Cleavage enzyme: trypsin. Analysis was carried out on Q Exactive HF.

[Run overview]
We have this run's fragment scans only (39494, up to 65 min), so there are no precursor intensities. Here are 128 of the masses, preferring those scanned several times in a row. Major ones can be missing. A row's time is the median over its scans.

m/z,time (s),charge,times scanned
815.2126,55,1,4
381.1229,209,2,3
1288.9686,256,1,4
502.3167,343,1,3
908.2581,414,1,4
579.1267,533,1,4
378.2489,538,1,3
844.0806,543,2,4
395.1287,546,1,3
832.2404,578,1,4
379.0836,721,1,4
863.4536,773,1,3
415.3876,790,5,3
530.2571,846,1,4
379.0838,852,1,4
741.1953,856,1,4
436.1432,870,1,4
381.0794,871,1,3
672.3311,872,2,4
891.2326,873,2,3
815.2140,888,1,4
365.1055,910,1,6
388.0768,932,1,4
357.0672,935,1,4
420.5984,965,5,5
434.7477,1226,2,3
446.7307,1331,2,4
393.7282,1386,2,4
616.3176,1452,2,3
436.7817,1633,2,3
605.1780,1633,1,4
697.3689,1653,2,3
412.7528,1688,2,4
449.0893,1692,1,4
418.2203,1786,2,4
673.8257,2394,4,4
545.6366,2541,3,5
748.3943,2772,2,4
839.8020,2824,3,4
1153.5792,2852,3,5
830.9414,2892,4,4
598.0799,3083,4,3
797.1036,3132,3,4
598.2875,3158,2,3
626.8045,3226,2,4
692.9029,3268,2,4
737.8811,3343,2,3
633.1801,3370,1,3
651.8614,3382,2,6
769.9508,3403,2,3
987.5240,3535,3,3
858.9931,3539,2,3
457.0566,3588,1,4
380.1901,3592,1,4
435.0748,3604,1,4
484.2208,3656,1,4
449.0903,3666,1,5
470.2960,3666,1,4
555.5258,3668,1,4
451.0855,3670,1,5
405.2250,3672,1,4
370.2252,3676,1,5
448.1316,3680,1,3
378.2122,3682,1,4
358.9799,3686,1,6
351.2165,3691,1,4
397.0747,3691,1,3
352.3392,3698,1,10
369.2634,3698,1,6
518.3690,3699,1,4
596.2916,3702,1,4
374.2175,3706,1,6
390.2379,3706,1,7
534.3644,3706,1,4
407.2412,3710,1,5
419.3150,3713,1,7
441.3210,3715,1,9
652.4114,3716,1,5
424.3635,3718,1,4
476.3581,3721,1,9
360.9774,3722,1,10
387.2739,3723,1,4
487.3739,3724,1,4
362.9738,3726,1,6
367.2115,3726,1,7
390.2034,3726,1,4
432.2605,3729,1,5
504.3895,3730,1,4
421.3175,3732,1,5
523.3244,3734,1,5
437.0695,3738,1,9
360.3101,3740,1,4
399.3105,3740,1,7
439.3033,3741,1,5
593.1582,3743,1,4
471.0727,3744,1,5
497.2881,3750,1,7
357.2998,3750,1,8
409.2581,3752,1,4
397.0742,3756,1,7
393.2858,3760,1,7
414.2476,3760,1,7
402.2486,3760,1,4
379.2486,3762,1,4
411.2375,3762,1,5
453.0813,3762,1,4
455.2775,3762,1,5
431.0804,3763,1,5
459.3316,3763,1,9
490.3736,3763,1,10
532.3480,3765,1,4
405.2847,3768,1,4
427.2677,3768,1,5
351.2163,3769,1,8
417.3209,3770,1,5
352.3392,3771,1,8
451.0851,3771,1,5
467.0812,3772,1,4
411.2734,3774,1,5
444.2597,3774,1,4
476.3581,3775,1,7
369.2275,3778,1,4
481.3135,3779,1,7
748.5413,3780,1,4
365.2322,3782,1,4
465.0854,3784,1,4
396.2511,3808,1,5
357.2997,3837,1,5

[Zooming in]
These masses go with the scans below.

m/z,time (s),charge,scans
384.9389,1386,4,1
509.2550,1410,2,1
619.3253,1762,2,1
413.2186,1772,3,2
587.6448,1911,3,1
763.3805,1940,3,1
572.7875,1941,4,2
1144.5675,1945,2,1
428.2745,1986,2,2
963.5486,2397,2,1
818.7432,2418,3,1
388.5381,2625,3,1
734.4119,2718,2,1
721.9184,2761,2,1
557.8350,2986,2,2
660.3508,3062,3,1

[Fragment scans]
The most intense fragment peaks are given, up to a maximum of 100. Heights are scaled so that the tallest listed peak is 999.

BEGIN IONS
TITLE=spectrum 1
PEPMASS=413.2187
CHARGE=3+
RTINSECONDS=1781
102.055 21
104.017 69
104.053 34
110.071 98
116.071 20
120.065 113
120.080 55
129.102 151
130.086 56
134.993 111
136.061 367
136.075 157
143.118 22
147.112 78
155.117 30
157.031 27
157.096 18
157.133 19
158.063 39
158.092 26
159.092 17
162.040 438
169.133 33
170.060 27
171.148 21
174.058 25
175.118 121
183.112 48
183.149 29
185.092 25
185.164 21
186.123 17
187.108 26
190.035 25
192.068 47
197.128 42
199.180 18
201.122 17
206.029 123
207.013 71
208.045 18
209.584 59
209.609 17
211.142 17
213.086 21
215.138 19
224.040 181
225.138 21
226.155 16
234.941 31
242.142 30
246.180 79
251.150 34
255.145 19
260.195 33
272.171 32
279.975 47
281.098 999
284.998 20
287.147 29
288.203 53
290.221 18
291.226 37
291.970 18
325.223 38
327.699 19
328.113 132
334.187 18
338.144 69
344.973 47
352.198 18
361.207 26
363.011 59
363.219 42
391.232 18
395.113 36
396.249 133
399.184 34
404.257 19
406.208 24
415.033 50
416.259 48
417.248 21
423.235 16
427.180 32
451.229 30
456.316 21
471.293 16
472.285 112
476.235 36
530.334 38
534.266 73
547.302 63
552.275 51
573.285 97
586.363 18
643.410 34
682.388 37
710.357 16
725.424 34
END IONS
Putative peptide: AEHLTLPDDVK - highly likely
Peak labels:
y1-H2O	129.102
imm H	110.071
y5	573.285
y2	246.180
y1	147.112
b5-H2O	534.266
b3	338.144
y1-NH3	130.086
b5	552.275
y4	476.235
b4	451.229
y5²⁺	287.147
y3	361.207
imm E	102.055
a4	423.235

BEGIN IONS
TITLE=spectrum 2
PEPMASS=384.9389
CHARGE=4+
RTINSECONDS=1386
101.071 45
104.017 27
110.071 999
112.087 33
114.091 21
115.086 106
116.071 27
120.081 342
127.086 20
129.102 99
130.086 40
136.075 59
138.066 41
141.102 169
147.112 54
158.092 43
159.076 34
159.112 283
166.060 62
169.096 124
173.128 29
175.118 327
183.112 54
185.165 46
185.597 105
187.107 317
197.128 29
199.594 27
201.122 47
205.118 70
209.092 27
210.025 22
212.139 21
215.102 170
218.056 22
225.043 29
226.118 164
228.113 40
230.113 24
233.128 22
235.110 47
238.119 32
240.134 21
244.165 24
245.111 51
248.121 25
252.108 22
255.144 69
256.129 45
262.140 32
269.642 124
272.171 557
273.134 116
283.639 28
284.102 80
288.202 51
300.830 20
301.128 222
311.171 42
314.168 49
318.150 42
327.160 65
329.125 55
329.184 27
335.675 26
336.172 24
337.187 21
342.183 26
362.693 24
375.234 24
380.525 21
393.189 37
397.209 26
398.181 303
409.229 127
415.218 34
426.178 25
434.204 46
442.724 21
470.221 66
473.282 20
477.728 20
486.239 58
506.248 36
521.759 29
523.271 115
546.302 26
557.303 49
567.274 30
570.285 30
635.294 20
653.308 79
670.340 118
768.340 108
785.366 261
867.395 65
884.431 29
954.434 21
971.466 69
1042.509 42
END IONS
Putative peptide: PYHPASVDFNHPR - almost certain
Peak labels:
imm H	110.071
y2	272.171
imm F	120.081
y1	175.118
internal-SV	187.107
b3	398.181
internal-SV-CO	159.112
y6	785.366
internal-YH	301.128
internal-VD	215.102
internal-PA-CO	141.102
y3	409.229
internal-PA	169.096
y5	670.340
internal-YH-CO	273.134
y4	523.271
y6-NH3	768.340
b6	653.308
y3²⁺	205.118
y8	971.466
y2-NH3	255.144
internal-PASVD	470.221
b8	867.395
b6²⁺	327.160
imm Y	136.075
y8²⁺	486.239
b8²⁺	434.204
internal-PAS	256.129
y1-NH3	158.092
b6-H2O²⁺	318.150
y9	1042.509
y6²⁺	393.189
y4-NH3	506.248
internal-AS	159.076
imm R-NH3	112.087
y4²⁺	262.140
internal-PAS-H2O	238.119
y10²⁺	570.285
y9²⁺	521.759
y7	884.431
b5²⁺	283.639
b3²⁺	199.594
y5²⁺	335.675
b4²⁺	248.121
internal-NH	252.108
a2	233.128
y8-NH3	954.434
y10³⁺	380.525
y7²⁺	442.724
y8-NH3²⁺	477.728
b6-H2O	635.294

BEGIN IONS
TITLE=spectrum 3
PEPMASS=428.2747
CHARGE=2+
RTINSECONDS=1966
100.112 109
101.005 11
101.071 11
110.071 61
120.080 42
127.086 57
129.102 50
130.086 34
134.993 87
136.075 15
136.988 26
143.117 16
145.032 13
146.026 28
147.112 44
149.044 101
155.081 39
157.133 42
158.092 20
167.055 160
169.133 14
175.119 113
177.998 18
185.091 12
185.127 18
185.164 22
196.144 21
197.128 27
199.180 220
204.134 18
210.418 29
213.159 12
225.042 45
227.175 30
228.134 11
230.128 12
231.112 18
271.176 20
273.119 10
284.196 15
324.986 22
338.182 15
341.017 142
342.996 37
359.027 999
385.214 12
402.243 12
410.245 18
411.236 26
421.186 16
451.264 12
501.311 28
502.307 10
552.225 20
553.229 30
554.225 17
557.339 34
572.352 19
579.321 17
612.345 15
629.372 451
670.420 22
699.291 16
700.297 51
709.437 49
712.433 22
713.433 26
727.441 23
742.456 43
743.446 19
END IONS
Putative peptide: LIGAVNLR - almost certain
Peak labels:
y6	629.372
a2	199.180
y1	175.119
y7	742.456
b2	227.175
y4	501.311
y1-NH3	158.092
y2-NH3	271.176
y5	572.352
y6-NH3	612.345
b3	284.196
y3	402.243
y3-NH3	385.214
internal-GAV	228.134

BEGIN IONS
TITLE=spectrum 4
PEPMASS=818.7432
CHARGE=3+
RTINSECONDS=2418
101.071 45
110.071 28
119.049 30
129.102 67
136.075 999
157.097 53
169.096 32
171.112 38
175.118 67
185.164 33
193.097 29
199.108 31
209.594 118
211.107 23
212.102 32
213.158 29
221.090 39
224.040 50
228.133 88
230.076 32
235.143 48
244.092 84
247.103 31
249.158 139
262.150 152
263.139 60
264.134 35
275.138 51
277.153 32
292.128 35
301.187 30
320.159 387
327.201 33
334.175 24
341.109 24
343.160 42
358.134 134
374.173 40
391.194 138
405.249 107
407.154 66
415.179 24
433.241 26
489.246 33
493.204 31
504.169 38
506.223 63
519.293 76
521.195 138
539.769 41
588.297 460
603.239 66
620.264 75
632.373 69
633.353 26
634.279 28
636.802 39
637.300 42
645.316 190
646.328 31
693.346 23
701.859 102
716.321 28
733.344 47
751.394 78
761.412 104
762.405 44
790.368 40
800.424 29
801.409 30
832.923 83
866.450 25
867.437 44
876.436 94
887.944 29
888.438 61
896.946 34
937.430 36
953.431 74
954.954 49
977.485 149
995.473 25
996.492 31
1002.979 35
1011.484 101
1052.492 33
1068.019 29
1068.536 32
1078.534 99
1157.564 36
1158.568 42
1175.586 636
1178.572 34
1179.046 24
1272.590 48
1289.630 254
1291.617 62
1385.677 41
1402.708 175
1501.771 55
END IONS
Putative peptide: VGYINDQYVLNPTTDELKESR - almost certain
Peak labels:
imm Y	136.075
y10	1175.586
y10²⁺	588.297
b3	320.159
y11	1289.630
y11²⁺	645.316
y12	1402.708
y2	262.150
y8	977.485
internal-YI-CO	249.158
internal-NDQY	521.195
y3	391.194
internal-NDQ	358.134
a4	405.249
y6	761.412
y12²⁺	701.859
y17²⁺	1011.484
y9	1078.534
y7	876.436
internal-IN	228.133
internal-DQ	244.092
y14²⁺	832.923
y13²⁺	751.394
b8	953.431
y5	632.373
a2	129.102
y1	175.118
internal-DQY	407.154
internal-YIND	506.223
y15-NH3²⁺	888.438
internal-YV	263.139
y13	1501.771
b2	157.097
y11-NH3	1272.590
internal-YV-CO	235.143
imm Q	101.071
y10-NH3	1158.568
internal-IND	343.160
y11-NH3²⁺ iso1	637.300
y12-NH3	1385.677
y9²⁺	539.769
b7	790.368
y11-NH3²⁺	636.802
internal-GY	221.090
internal-PT-CO	171.112
y10-H2O	1157.564
internal-QY-CO	264.134
y17-NH3²⁺	1002.979
internal-QY	292.128
y15²⁺	896.946
internal-VL-CO	185.164
internal-VLN	327.201
b9	1052.492
y8²⁺	489.246
internal-ND	230.076
internal-NP	212.102
internal-YI	277.153
internal-PT	199.108
y15-H2O²⁺	887.944
y18²⁺	1068.019
internal-GY-CO	193.097
internal-VL	213.158
b4	433.241
internal-GYI	334.175
internal-PTTD	415.179
y12-NH3²⁺	693.346

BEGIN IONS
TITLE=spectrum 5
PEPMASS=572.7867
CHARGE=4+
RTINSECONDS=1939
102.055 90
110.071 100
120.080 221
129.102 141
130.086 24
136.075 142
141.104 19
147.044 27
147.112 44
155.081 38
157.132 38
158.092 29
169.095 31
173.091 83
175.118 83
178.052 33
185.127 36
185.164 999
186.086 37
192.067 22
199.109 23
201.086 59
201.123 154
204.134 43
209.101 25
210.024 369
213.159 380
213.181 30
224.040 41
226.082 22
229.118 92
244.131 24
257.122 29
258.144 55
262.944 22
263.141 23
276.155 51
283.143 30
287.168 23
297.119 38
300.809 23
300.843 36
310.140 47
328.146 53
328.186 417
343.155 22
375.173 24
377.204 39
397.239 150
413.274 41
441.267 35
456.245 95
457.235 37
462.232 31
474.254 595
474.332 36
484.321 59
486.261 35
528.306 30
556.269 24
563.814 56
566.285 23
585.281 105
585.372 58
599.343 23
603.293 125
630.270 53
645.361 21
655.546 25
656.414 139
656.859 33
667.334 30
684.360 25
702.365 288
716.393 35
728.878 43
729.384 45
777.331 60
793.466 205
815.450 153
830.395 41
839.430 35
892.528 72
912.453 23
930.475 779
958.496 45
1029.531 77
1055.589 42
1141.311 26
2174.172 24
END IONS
Putative peptide: AEDKGEFAENAAYVHATPVIR - almost certain
Peak labels:
imm F	120.080
y7	793.466
y7²⁺	397.239
imm Y	136.075
y6	656.414
imm H	110.071
imm E	102.055
a2	173.091
y1	175.118
y8	892.528
b7	777.331
y4	484.321
b2	201.086
y5	585.372
y10²⁺	563.814
b6	630.270
y9	1055.589
internal-KGEF	462.232
y9²⁺	528.306
y1-NH3	158.092
internal-NAA	257.122
y11²⁺	599.343
Likely also present: LVDIVEPTEK, 2+, precursor 571.82. Ions: y1 147.112, b2 213.159, y2 276.155, b3 328.186, y3 377.204, b4 441.267, y4 474.254, y5 603.293, y6 702.365, y7 815.450, y8 930.475

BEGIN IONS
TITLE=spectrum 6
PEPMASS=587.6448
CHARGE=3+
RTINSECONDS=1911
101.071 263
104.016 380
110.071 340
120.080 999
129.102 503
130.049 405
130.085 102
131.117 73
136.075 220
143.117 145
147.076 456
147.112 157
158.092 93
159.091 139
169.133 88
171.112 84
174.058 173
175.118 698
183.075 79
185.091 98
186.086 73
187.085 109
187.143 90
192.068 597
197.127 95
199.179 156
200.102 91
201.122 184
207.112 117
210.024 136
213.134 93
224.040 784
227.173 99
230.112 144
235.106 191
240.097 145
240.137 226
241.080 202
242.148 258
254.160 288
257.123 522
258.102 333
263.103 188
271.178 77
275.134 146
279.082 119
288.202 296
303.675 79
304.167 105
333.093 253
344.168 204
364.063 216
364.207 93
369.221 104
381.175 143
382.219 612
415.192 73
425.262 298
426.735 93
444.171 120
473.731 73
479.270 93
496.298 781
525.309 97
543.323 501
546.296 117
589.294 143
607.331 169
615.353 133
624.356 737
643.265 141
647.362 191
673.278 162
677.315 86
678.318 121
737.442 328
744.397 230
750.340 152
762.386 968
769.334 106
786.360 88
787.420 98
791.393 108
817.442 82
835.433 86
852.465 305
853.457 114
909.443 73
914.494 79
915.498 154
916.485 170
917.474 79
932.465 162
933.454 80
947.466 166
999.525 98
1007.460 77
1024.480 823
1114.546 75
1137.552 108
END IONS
Putative peptide: RPQPPADFDLQAHIR - almost certain
Peak labels:
imm F	120.080
b7	762.386
b9	1024.480
y4	496.298
y5	624.356
y1	175.118
b3	382.219
imm H	110.071
y6	737.442
y7	852.465
y3	425.262
y2	288.202
b2	254.160
imm Q	101.071
internal-LQ	242.148
b4²⁺	240.137
internal-DF-CO	235.106
b6	647.362
internal-DF	263.103
y5-NH3	607.331
internal-PPAD	381.175
internal-PPADFD	643.265
b10	1137.552
y5-NH3²⁺	304.167
y6²⁺	369.221
y8	999.525
y7²⁺	426.735
y1-NH3	158.092
y3²⁺	213.134
b3-H2O	364.207
b4	479.270
internal-QA	200.102
y7-NH3	835.433
y2-NH3	271.178
b9-NH3	1007.460
y9	1114.546
b8	909.443

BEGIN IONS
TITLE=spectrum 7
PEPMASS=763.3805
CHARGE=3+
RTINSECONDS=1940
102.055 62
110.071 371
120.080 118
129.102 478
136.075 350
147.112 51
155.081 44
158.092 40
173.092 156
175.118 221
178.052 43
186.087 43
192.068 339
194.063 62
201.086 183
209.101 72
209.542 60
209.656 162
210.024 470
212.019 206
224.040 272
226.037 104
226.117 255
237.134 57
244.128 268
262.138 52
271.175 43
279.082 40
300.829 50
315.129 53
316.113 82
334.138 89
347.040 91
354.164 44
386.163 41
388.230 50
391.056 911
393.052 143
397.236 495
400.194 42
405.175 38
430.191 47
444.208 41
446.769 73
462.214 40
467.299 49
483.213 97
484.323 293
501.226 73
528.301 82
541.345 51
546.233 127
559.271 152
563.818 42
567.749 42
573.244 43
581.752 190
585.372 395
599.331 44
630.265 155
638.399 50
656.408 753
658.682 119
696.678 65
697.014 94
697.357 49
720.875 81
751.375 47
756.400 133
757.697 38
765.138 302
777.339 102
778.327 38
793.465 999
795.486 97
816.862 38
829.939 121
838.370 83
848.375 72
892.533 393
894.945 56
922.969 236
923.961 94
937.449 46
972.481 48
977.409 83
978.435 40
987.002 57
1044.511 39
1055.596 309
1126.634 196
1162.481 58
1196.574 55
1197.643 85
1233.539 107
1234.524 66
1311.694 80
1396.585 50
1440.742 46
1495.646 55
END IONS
Same neutral mass as scan 5, in a different charge state and at about the same time. The peaks in common include scan 5's y6, y7, y7²⁺, y8, y9, y9²⁺, y10²⁺ and y11²⁺.
Putative peptide: AEDKGEFAENAAYVHATPVIR - almost certain
Peak labels:
y7	793.465
y6	656.408
y7²⁺	397.236
y5	585.372
y8	892.533
imm H	110.071
imm Y	136.075
y9	1055.596
y4	484.323
internal-DK	244.128
y17²⁺	922.969
y1	175.118
y10	1126.634
b11²⁺	581.752
b2	201.086
a2	173.092
b6	630.265
y14²⁺	756.400
b10²⁺	546.233
y15²⁺	829.939
imm F	120.080
b12	1233.539
b7	777.339
b5-H2O	483.213
internal-GEF	334.138
b9	977.409
b3	316.113
y9²⁺	528.301
y13²⁺	720.875
y12	1311.694
y8²⁺	446.769
b5	501.226
b8	848.375
internal-HA	209.101
imm E	102.055
b11	1162.481
y18²⁺	987.002
internal-VH	237.134
b14	1495.646
internal-AEN	315.129
y6-H2O	638.399
y7-H2O²⁺	388.230
b13	1396.585
y4-NH3	467.299
internal-EDKG	430.191
y13	1440.742
y11²⁺	599.331
y2-NH3	271.175
b11-NH3²⁺	573.244
internal-NA	186.087
y10²⁺	563.818
internal-YVH	400.194
internal-AENA	386.163
b4	444.208
y1-NH3	158.092
y19²⁺	1044.511
internal-GEFA	405.175
p-NH3³⁺	757.697
b15²⁺	816.862

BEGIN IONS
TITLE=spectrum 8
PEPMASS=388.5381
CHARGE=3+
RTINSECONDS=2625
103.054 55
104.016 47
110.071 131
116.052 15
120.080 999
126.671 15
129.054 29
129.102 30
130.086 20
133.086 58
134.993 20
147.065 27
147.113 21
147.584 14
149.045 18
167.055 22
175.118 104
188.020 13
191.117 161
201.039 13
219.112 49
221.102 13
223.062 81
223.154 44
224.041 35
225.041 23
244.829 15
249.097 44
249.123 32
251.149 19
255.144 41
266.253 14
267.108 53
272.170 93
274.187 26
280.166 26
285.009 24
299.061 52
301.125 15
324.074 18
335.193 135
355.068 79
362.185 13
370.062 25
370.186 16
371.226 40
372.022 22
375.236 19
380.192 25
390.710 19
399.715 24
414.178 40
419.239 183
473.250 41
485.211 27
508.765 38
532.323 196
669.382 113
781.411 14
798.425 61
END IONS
Putative peptide: FAFEHIFPR - almost certain
Peak labels:
imm F	120.080
y4	532.323
y3	419.239
a2	191.117
y5²⁺	335.193
imm H	110.071
y5	669.382
y1	175.118
y2	272.170
y6	798.425
internal-EH	267.108
b2	219.112
internal-EH-H2O	249.097
internal-HI-CO	223.154
y2-NH3	255.144
y7²⁺	473.250
internal-FEH	414.178
y8²⁺	508.765
internal-AFEH	485.211
internal-EHI	380.192
y6²⁺	399.715
y6-H2O²⁺	390.710
internal-HI	251.149

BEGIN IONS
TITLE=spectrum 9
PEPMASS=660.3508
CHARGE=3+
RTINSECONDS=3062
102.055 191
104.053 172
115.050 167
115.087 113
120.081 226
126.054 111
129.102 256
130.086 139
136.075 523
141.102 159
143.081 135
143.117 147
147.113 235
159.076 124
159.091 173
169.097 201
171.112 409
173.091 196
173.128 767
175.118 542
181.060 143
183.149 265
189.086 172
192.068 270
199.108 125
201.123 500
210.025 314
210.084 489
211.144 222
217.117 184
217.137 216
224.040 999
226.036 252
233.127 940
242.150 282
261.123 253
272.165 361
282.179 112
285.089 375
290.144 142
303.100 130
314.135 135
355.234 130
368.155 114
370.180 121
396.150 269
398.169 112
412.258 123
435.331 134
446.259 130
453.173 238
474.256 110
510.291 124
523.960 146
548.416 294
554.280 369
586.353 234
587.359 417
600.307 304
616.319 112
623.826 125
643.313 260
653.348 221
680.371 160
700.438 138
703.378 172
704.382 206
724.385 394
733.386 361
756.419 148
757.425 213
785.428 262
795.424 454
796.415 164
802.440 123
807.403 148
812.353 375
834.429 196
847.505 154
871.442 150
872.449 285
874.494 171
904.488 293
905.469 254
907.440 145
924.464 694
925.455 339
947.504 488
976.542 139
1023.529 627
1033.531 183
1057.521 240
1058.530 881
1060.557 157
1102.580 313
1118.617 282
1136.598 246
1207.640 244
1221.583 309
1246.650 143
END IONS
Putative peptide: ESGGTGLGLAIVEAAVNQHR - highly likely
Peak labels:
y8	924.464
y9	1023.529
y1	175.118
y7	795.424
y6	724.385
y4	554.280
y10-H2O	1118.617
y10	1136.598
y11	1207.640
y5	653.348
a1	102.055
a2	189.086
y13-H2O²⁺	680.371
y8-NH3	907.440

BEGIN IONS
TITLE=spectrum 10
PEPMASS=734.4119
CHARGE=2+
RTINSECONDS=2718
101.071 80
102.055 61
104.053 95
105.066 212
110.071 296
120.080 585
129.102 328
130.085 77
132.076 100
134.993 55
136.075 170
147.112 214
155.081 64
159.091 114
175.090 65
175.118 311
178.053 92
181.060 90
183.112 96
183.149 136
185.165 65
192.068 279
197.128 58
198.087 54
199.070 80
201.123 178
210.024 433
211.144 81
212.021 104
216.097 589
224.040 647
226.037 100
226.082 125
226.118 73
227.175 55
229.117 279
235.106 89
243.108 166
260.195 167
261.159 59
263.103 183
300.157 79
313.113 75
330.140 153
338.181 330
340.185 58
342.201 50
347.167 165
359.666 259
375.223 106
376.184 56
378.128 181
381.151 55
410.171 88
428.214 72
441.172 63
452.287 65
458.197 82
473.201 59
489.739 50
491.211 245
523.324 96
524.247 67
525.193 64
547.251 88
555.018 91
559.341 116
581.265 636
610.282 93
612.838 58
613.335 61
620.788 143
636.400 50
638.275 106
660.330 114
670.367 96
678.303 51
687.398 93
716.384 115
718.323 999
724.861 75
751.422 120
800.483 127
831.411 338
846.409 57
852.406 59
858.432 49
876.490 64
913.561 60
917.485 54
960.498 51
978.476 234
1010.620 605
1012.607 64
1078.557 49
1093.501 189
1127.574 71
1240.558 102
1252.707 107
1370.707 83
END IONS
Putative peptide: SQNQPLLQAIDLK - almost certain
Peak labels:
y9	1010.620
b2	216.097
y1-H2O	129.102
y1	147.112
y2	260.195
b3	330.140
y7	800.483
y5	559.341
y11	1252.707
y3	375.223
y6-NH3	670.367
y6	687.398
b4	458.197
imm Q	101.071
b2-NH3	199.070
y1-NH3	130.085
b3-NH3	313.113
b4-NH3	441.172
y8	913.561
b2-H2O	198.087
Likely also present: LDFDFIHGGEYR, 2+, precursor 734.85. Ions: y1 175.118, b2 229.117, y2 338.181, b3 376.184, b4 491.211, y4 524.247, y5 581.265, b5 638.275, y6 718.323, y7 831.411, y8 978.476, y9 1093.501

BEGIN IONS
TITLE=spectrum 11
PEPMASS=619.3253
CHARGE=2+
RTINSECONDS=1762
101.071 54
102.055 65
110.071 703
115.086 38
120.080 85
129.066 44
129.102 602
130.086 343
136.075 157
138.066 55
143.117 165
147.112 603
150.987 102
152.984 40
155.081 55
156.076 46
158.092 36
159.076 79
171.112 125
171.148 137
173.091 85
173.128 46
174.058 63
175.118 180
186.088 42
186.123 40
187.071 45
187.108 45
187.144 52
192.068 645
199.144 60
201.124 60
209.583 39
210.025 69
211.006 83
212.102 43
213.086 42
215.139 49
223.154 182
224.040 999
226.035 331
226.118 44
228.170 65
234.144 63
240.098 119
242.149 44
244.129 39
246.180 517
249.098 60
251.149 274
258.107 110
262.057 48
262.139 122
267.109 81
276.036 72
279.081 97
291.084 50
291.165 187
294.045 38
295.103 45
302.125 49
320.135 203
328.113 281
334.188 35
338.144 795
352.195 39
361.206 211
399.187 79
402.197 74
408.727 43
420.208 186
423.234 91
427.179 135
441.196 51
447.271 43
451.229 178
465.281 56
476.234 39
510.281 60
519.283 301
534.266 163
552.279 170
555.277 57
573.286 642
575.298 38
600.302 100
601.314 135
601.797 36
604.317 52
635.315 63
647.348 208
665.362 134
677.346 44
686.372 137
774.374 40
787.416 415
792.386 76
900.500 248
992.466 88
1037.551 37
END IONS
The same neutral mass as scan 1, in a different charge state and at about the same time. The peaks in common include scan 1's b3, b4, b5, y1, y2, y3, y4 and y5.
Putative peptide: AEHLTLPDDVK - almost certain
Peak labels:
b3	338.144
imm H	110.071
y5	573.286
y1	147.112
y1-H2O	129.102
y2	246.180
y7	787.416
y1-NH3	130.086
y9²⁺	519.283
internal-PDD	328.113
internal-HL	251.149
y8	900.500
y3	361.206
b6-H2O	647.348
b3-H2O	320.135
internal-HL-CO	223.154
b4	451.229
b5	552.279
b5-H2O	534.266
y6	686.372
internal-PDDV	427.179
b6	665.362
a4	423.234
b9	992.466
a2	173.091
internal-EH	267.109
imm E	102.055
y2-H2O	228.170
y9-H2O²⁺	510.281
internal-EH-H2O	249.098
y5-H2O	555.277
internal-HLTL	465.281
internal-LT-CO	187.144
internal-LPDD	441.196
internal-LT	215.139
internal-PD	213.086
internal-HLT	352.195
y4	476.234
y9	1037.551
internal-HLT-H2O	334.188

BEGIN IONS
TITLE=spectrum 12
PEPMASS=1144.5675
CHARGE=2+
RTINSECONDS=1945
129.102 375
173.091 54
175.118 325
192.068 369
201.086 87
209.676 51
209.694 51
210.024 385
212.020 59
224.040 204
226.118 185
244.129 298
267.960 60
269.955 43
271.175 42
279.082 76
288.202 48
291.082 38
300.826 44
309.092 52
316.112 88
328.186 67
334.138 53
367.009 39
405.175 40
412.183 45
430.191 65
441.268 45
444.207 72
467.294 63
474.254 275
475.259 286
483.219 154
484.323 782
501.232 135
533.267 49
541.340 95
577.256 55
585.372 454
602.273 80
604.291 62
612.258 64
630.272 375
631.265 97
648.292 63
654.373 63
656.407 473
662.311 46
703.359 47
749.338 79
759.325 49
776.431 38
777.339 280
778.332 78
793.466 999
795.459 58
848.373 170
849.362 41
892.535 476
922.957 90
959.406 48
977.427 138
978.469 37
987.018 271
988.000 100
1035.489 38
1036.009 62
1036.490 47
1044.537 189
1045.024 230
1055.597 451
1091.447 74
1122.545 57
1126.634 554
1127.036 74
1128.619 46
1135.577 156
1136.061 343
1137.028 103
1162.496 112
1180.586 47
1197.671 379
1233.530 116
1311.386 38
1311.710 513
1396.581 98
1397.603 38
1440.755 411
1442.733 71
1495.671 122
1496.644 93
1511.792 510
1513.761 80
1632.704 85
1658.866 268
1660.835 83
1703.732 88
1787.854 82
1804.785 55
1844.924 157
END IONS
Same neutral mass as scan 7, in a different charge state and at about the same time. Shared peaks include scan 7's y7, y8, y9, y10, y12, y13, y17²⁺ and y18²⁺.
Putative peptide: AEDKGEFAENAAYVHATPVIR - almost certain
Peak labels:
y7	793.466
y4	484.323
y10	1126.634
y12	1311.710
y14	1511.792
y8	892.535
y6	656.407
y5	585.372
y9	1055.597
y13	1440.755
y11	1197.671
b6	630.272
p-NH3²⁺	1136.061
y1	175.118
internal-DK	244.129
b7	777.339
y18²⁺	987.018
y15	1658.866
y19²⁺	1044.537
b8	848.373
y17	1844.924
b5-H2O	483.219
b9	977.427
b5	501.232
b14	1495.671
b12	1233.530
b11	1162.496
b13	1396.581
y17²⁺	922.957
b3	316.112
b2	201.086
a6	602.273
b10	1091.447
b4	444.207
internal-EDKG	430.191
b6-H2O	612.258
y4-NH3	467.294
y19-NH3²⁺	1036.009
a2	173.091
internal-GEF	334.138
b7-H2O	759.325
b9-H2O	959.406
y2	288.202
y2-NH3	271.175
internal-GEFA	405.175
y7-NH3	776.431

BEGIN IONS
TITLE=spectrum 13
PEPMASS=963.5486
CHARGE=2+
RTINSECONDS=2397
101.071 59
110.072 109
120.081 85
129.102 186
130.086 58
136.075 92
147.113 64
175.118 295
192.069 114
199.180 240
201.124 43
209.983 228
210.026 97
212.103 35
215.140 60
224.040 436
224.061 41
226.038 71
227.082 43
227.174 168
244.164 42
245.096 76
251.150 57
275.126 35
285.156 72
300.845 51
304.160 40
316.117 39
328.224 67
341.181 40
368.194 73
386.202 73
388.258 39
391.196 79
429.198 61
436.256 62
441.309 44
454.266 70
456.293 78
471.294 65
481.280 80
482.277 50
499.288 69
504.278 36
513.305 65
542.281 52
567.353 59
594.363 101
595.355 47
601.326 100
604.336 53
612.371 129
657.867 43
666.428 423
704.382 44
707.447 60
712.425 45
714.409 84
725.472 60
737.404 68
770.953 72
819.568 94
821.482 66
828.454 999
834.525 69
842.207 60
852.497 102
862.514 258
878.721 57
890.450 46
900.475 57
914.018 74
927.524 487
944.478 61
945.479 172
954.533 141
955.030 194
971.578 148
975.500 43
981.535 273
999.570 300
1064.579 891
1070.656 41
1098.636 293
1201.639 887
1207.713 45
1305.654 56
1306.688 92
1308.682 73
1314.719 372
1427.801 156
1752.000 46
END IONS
Putative peptide: VGQTLLLHHVPNILSER - almost certain
Peak labels:
y7	828.454
y9	1064.579
y10	1201.639
y8	927.524
y11	1314.719
b9	999.570
y1	175.118
b10	1098.636
b8	862.514
internal-LL-CO	199.180
p-NH3²⁺	955.030
a2	129.102
internal-LL	227.174
y12	1427.801
a9	971.578
p-H2O²⁺	954.533
b6	612.371
imm H	110.072
b6-H2O	594.363
y10²⁺	601.326
y12²⁺	714.409
b5-H2O	481.280
y3	391.196
y16²⁺	914.018
b4-H2O	368.194
b4	386.202
y13²⁺	770.953
b3	285.156
b5	499.288
internal-TLL	328.224
y14²⁺	821.482
a5	471.294
internal-TL	215.140
b7-H2O	707.447
imm Q	101.071
internal-LH	251.150
b6-NH3	595.355
b16	1752.000
internal-TLLL	441.309
internal-LS	201.124
y11²⁺	657.867
y2	304.160
y4	504.278
internal-HH	275.126
internal-PN	212.103

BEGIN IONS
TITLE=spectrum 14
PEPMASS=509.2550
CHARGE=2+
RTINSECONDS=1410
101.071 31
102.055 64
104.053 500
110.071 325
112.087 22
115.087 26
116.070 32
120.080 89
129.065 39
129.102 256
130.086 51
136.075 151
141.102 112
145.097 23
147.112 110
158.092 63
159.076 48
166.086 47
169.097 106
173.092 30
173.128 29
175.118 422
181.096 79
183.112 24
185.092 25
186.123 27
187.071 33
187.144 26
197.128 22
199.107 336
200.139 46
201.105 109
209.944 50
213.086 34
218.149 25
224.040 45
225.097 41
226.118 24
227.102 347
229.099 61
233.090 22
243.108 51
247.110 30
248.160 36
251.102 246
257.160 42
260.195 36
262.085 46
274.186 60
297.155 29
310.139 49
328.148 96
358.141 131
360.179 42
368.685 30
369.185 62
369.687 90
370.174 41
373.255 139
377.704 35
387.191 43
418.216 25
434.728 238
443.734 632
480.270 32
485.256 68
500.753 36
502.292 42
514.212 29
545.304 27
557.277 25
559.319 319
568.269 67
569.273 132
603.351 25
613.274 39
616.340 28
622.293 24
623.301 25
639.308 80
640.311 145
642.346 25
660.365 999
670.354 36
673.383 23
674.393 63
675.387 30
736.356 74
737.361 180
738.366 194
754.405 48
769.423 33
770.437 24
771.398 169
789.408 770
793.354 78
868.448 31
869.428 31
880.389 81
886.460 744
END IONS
Putative peptide: MPETGEVVR - almost certain
Peak labels:
y6	660.365
y7	789.408
y8	886.460
y8²⁺	443.734
imm M	104.053
y1	175.118
internal-PE	227.102
internal-PE-CO	199.107
y5	559.319
y8-H2O²⁺	434.728
y7-H2O	771.398
y3	373.255
b3	358.141
a2	201.105
internal-PET	328.148
imm E	102.055
y1-NH3	158.092
b2	229.099
y2	274.186
internal-PET-H2O	310.139
internal-TG	159.076
y4	502.292
y2-NH3	257.160
internal-GE	187.071
y8-H2O	868.448
y8-NH3	869.428
internal-PETGE	514.212
imm R-NH3	112.087

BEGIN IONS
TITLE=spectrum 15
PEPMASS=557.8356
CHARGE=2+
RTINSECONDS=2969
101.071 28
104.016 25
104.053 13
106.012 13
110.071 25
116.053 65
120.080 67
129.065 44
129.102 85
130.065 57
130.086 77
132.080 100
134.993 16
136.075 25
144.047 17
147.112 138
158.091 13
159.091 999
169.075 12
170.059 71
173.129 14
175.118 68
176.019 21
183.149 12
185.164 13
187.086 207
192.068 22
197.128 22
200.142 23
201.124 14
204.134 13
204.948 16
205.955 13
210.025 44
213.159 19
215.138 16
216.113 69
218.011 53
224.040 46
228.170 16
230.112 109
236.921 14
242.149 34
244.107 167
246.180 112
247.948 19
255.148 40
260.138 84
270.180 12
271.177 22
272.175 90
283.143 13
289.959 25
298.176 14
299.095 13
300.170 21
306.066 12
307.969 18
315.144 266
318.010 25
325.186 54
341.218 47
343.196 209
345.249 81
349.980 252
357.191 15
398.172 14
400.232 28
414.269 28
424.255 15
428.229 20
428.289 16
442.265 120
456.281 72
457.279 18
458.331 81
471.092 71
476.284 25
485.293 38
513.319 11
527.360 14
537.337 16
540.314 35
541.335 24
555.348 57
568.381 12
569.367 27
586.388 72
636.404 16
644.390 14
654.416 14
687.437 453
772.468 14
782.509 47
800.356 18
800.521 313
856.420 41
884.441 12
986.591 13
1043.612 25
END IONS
Putative peptide: AGWLTQLVVK - almost certain
Peak labels:
imm W	159.091
y6	687.437
y7	800.521
b3	315.144
internal-LTQ	343.196
internal-GW	244.107
y1	147.112
internal-TQLV	442.265
y2	246.180
internal-TQ	230.112
internal-WL-CO	272.175
y1-H2O	129.102
y4	458.331
y3	345.249
y1-NH3	130.086
internal-LTQL	456.281
y5	586.388
internal-GW-CO	216.113
internal-LTQ-H2O	325.186
internal-QLV	341.218
y7-H2O	782.509
b2	129.065
y8-NH3²⁺	485.293
internal-QL	242.149
a2	101.071
a4	400.232
y5-NH3	569.367
y9	1043.612
internal-LT-H2O	197.128
internal-WL	300.170
b4	428.229
internal-LV	213.159
y2-H2O	228.170
internal-LT	215.138
internal-GWL	357.191
internal-LV-CO	185.164
y8	986.591

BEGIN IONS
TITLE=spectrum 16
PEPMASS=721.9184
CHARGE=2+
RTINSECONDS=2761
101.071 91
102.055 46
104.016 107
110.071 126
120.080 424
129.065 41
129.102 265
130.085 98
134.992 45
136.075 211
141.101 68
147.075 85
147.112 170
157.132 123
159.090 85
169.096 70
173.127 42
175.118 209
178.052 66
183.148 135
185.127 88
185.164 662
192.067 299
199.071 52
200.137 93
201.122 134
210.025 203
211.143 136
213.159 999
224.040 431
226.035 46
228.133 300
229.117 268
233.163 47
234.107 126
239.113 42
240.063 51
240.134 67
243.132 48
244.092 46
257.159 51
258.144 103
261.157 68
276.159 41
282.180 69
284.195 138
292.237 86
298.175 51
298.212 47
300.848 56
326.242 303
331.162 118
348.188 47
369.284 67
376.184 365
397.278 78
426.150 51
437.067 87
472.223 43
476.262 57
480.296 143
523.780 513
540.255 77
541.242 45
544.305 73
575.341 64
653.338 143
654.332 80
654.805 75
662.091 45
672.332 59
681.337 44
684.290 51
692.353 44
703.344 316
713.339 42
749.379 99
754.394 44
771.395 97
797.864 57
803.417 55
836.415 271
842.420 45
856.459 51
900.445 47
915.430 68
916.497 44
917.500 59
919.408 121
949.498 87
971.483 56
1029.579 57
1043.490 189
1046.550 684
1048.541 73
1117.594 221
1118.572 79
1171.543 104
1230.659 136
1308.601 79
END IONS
Putative peptide: LVIAPLSC[+71.0371]SLVEK - highly likely
Peak labels:
b2	213.159
y9	1046.550
a2	185.164
y9²⁺	523.780
b3	326.242
y7	836.415
y1-H2O	129.102
y10	1117.594
y1	147.112
internal-VIA	284.195
y11	1230.659
y2-H2O	258.144
y6	749.379
y1-NH3	130.085
y8	949.498
b4	397.278
internal-IAP	282.180
a4	369.284
y5	575.341
internal-PLSC[+71.0371]SL	672.332
internal-PLS	298.175
imm E	102.055
internal-PLSC[+71.0371]	472.223

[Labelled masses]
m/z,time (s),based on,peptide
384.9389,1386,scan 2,PYHPASVDFNHPR
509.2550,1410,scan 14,MPETGEVVR
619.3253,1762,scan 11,AEHLTLPDDVK
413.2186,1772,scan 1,AEHLTLPDDVK
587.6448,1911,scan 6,RPQPPADFDLQAHIR
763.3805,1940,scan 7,AEDKGEFAENAAYVHATPVIR
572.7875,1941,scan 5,AEDKGEFAENAAYVHATPVIR
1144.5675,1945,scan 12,AEDKGEFAENAAYVHATPVIR
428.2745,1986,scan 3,LIGAVNLR
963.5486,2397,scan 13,VGQTLLLHHVPNILSER
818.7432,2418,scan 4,VGYINDQYVLNPTTDELKESR
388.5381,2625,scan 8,FAFEHIFPR
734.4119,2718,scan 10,SQNQPLLQAIDLK
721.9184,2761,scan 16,LVIAPLSC[+71.0371]SLVEK
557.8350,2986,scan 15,AGWLTQLVVK
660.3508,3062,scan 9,ESGGTGLGLAIVEAAVNQHR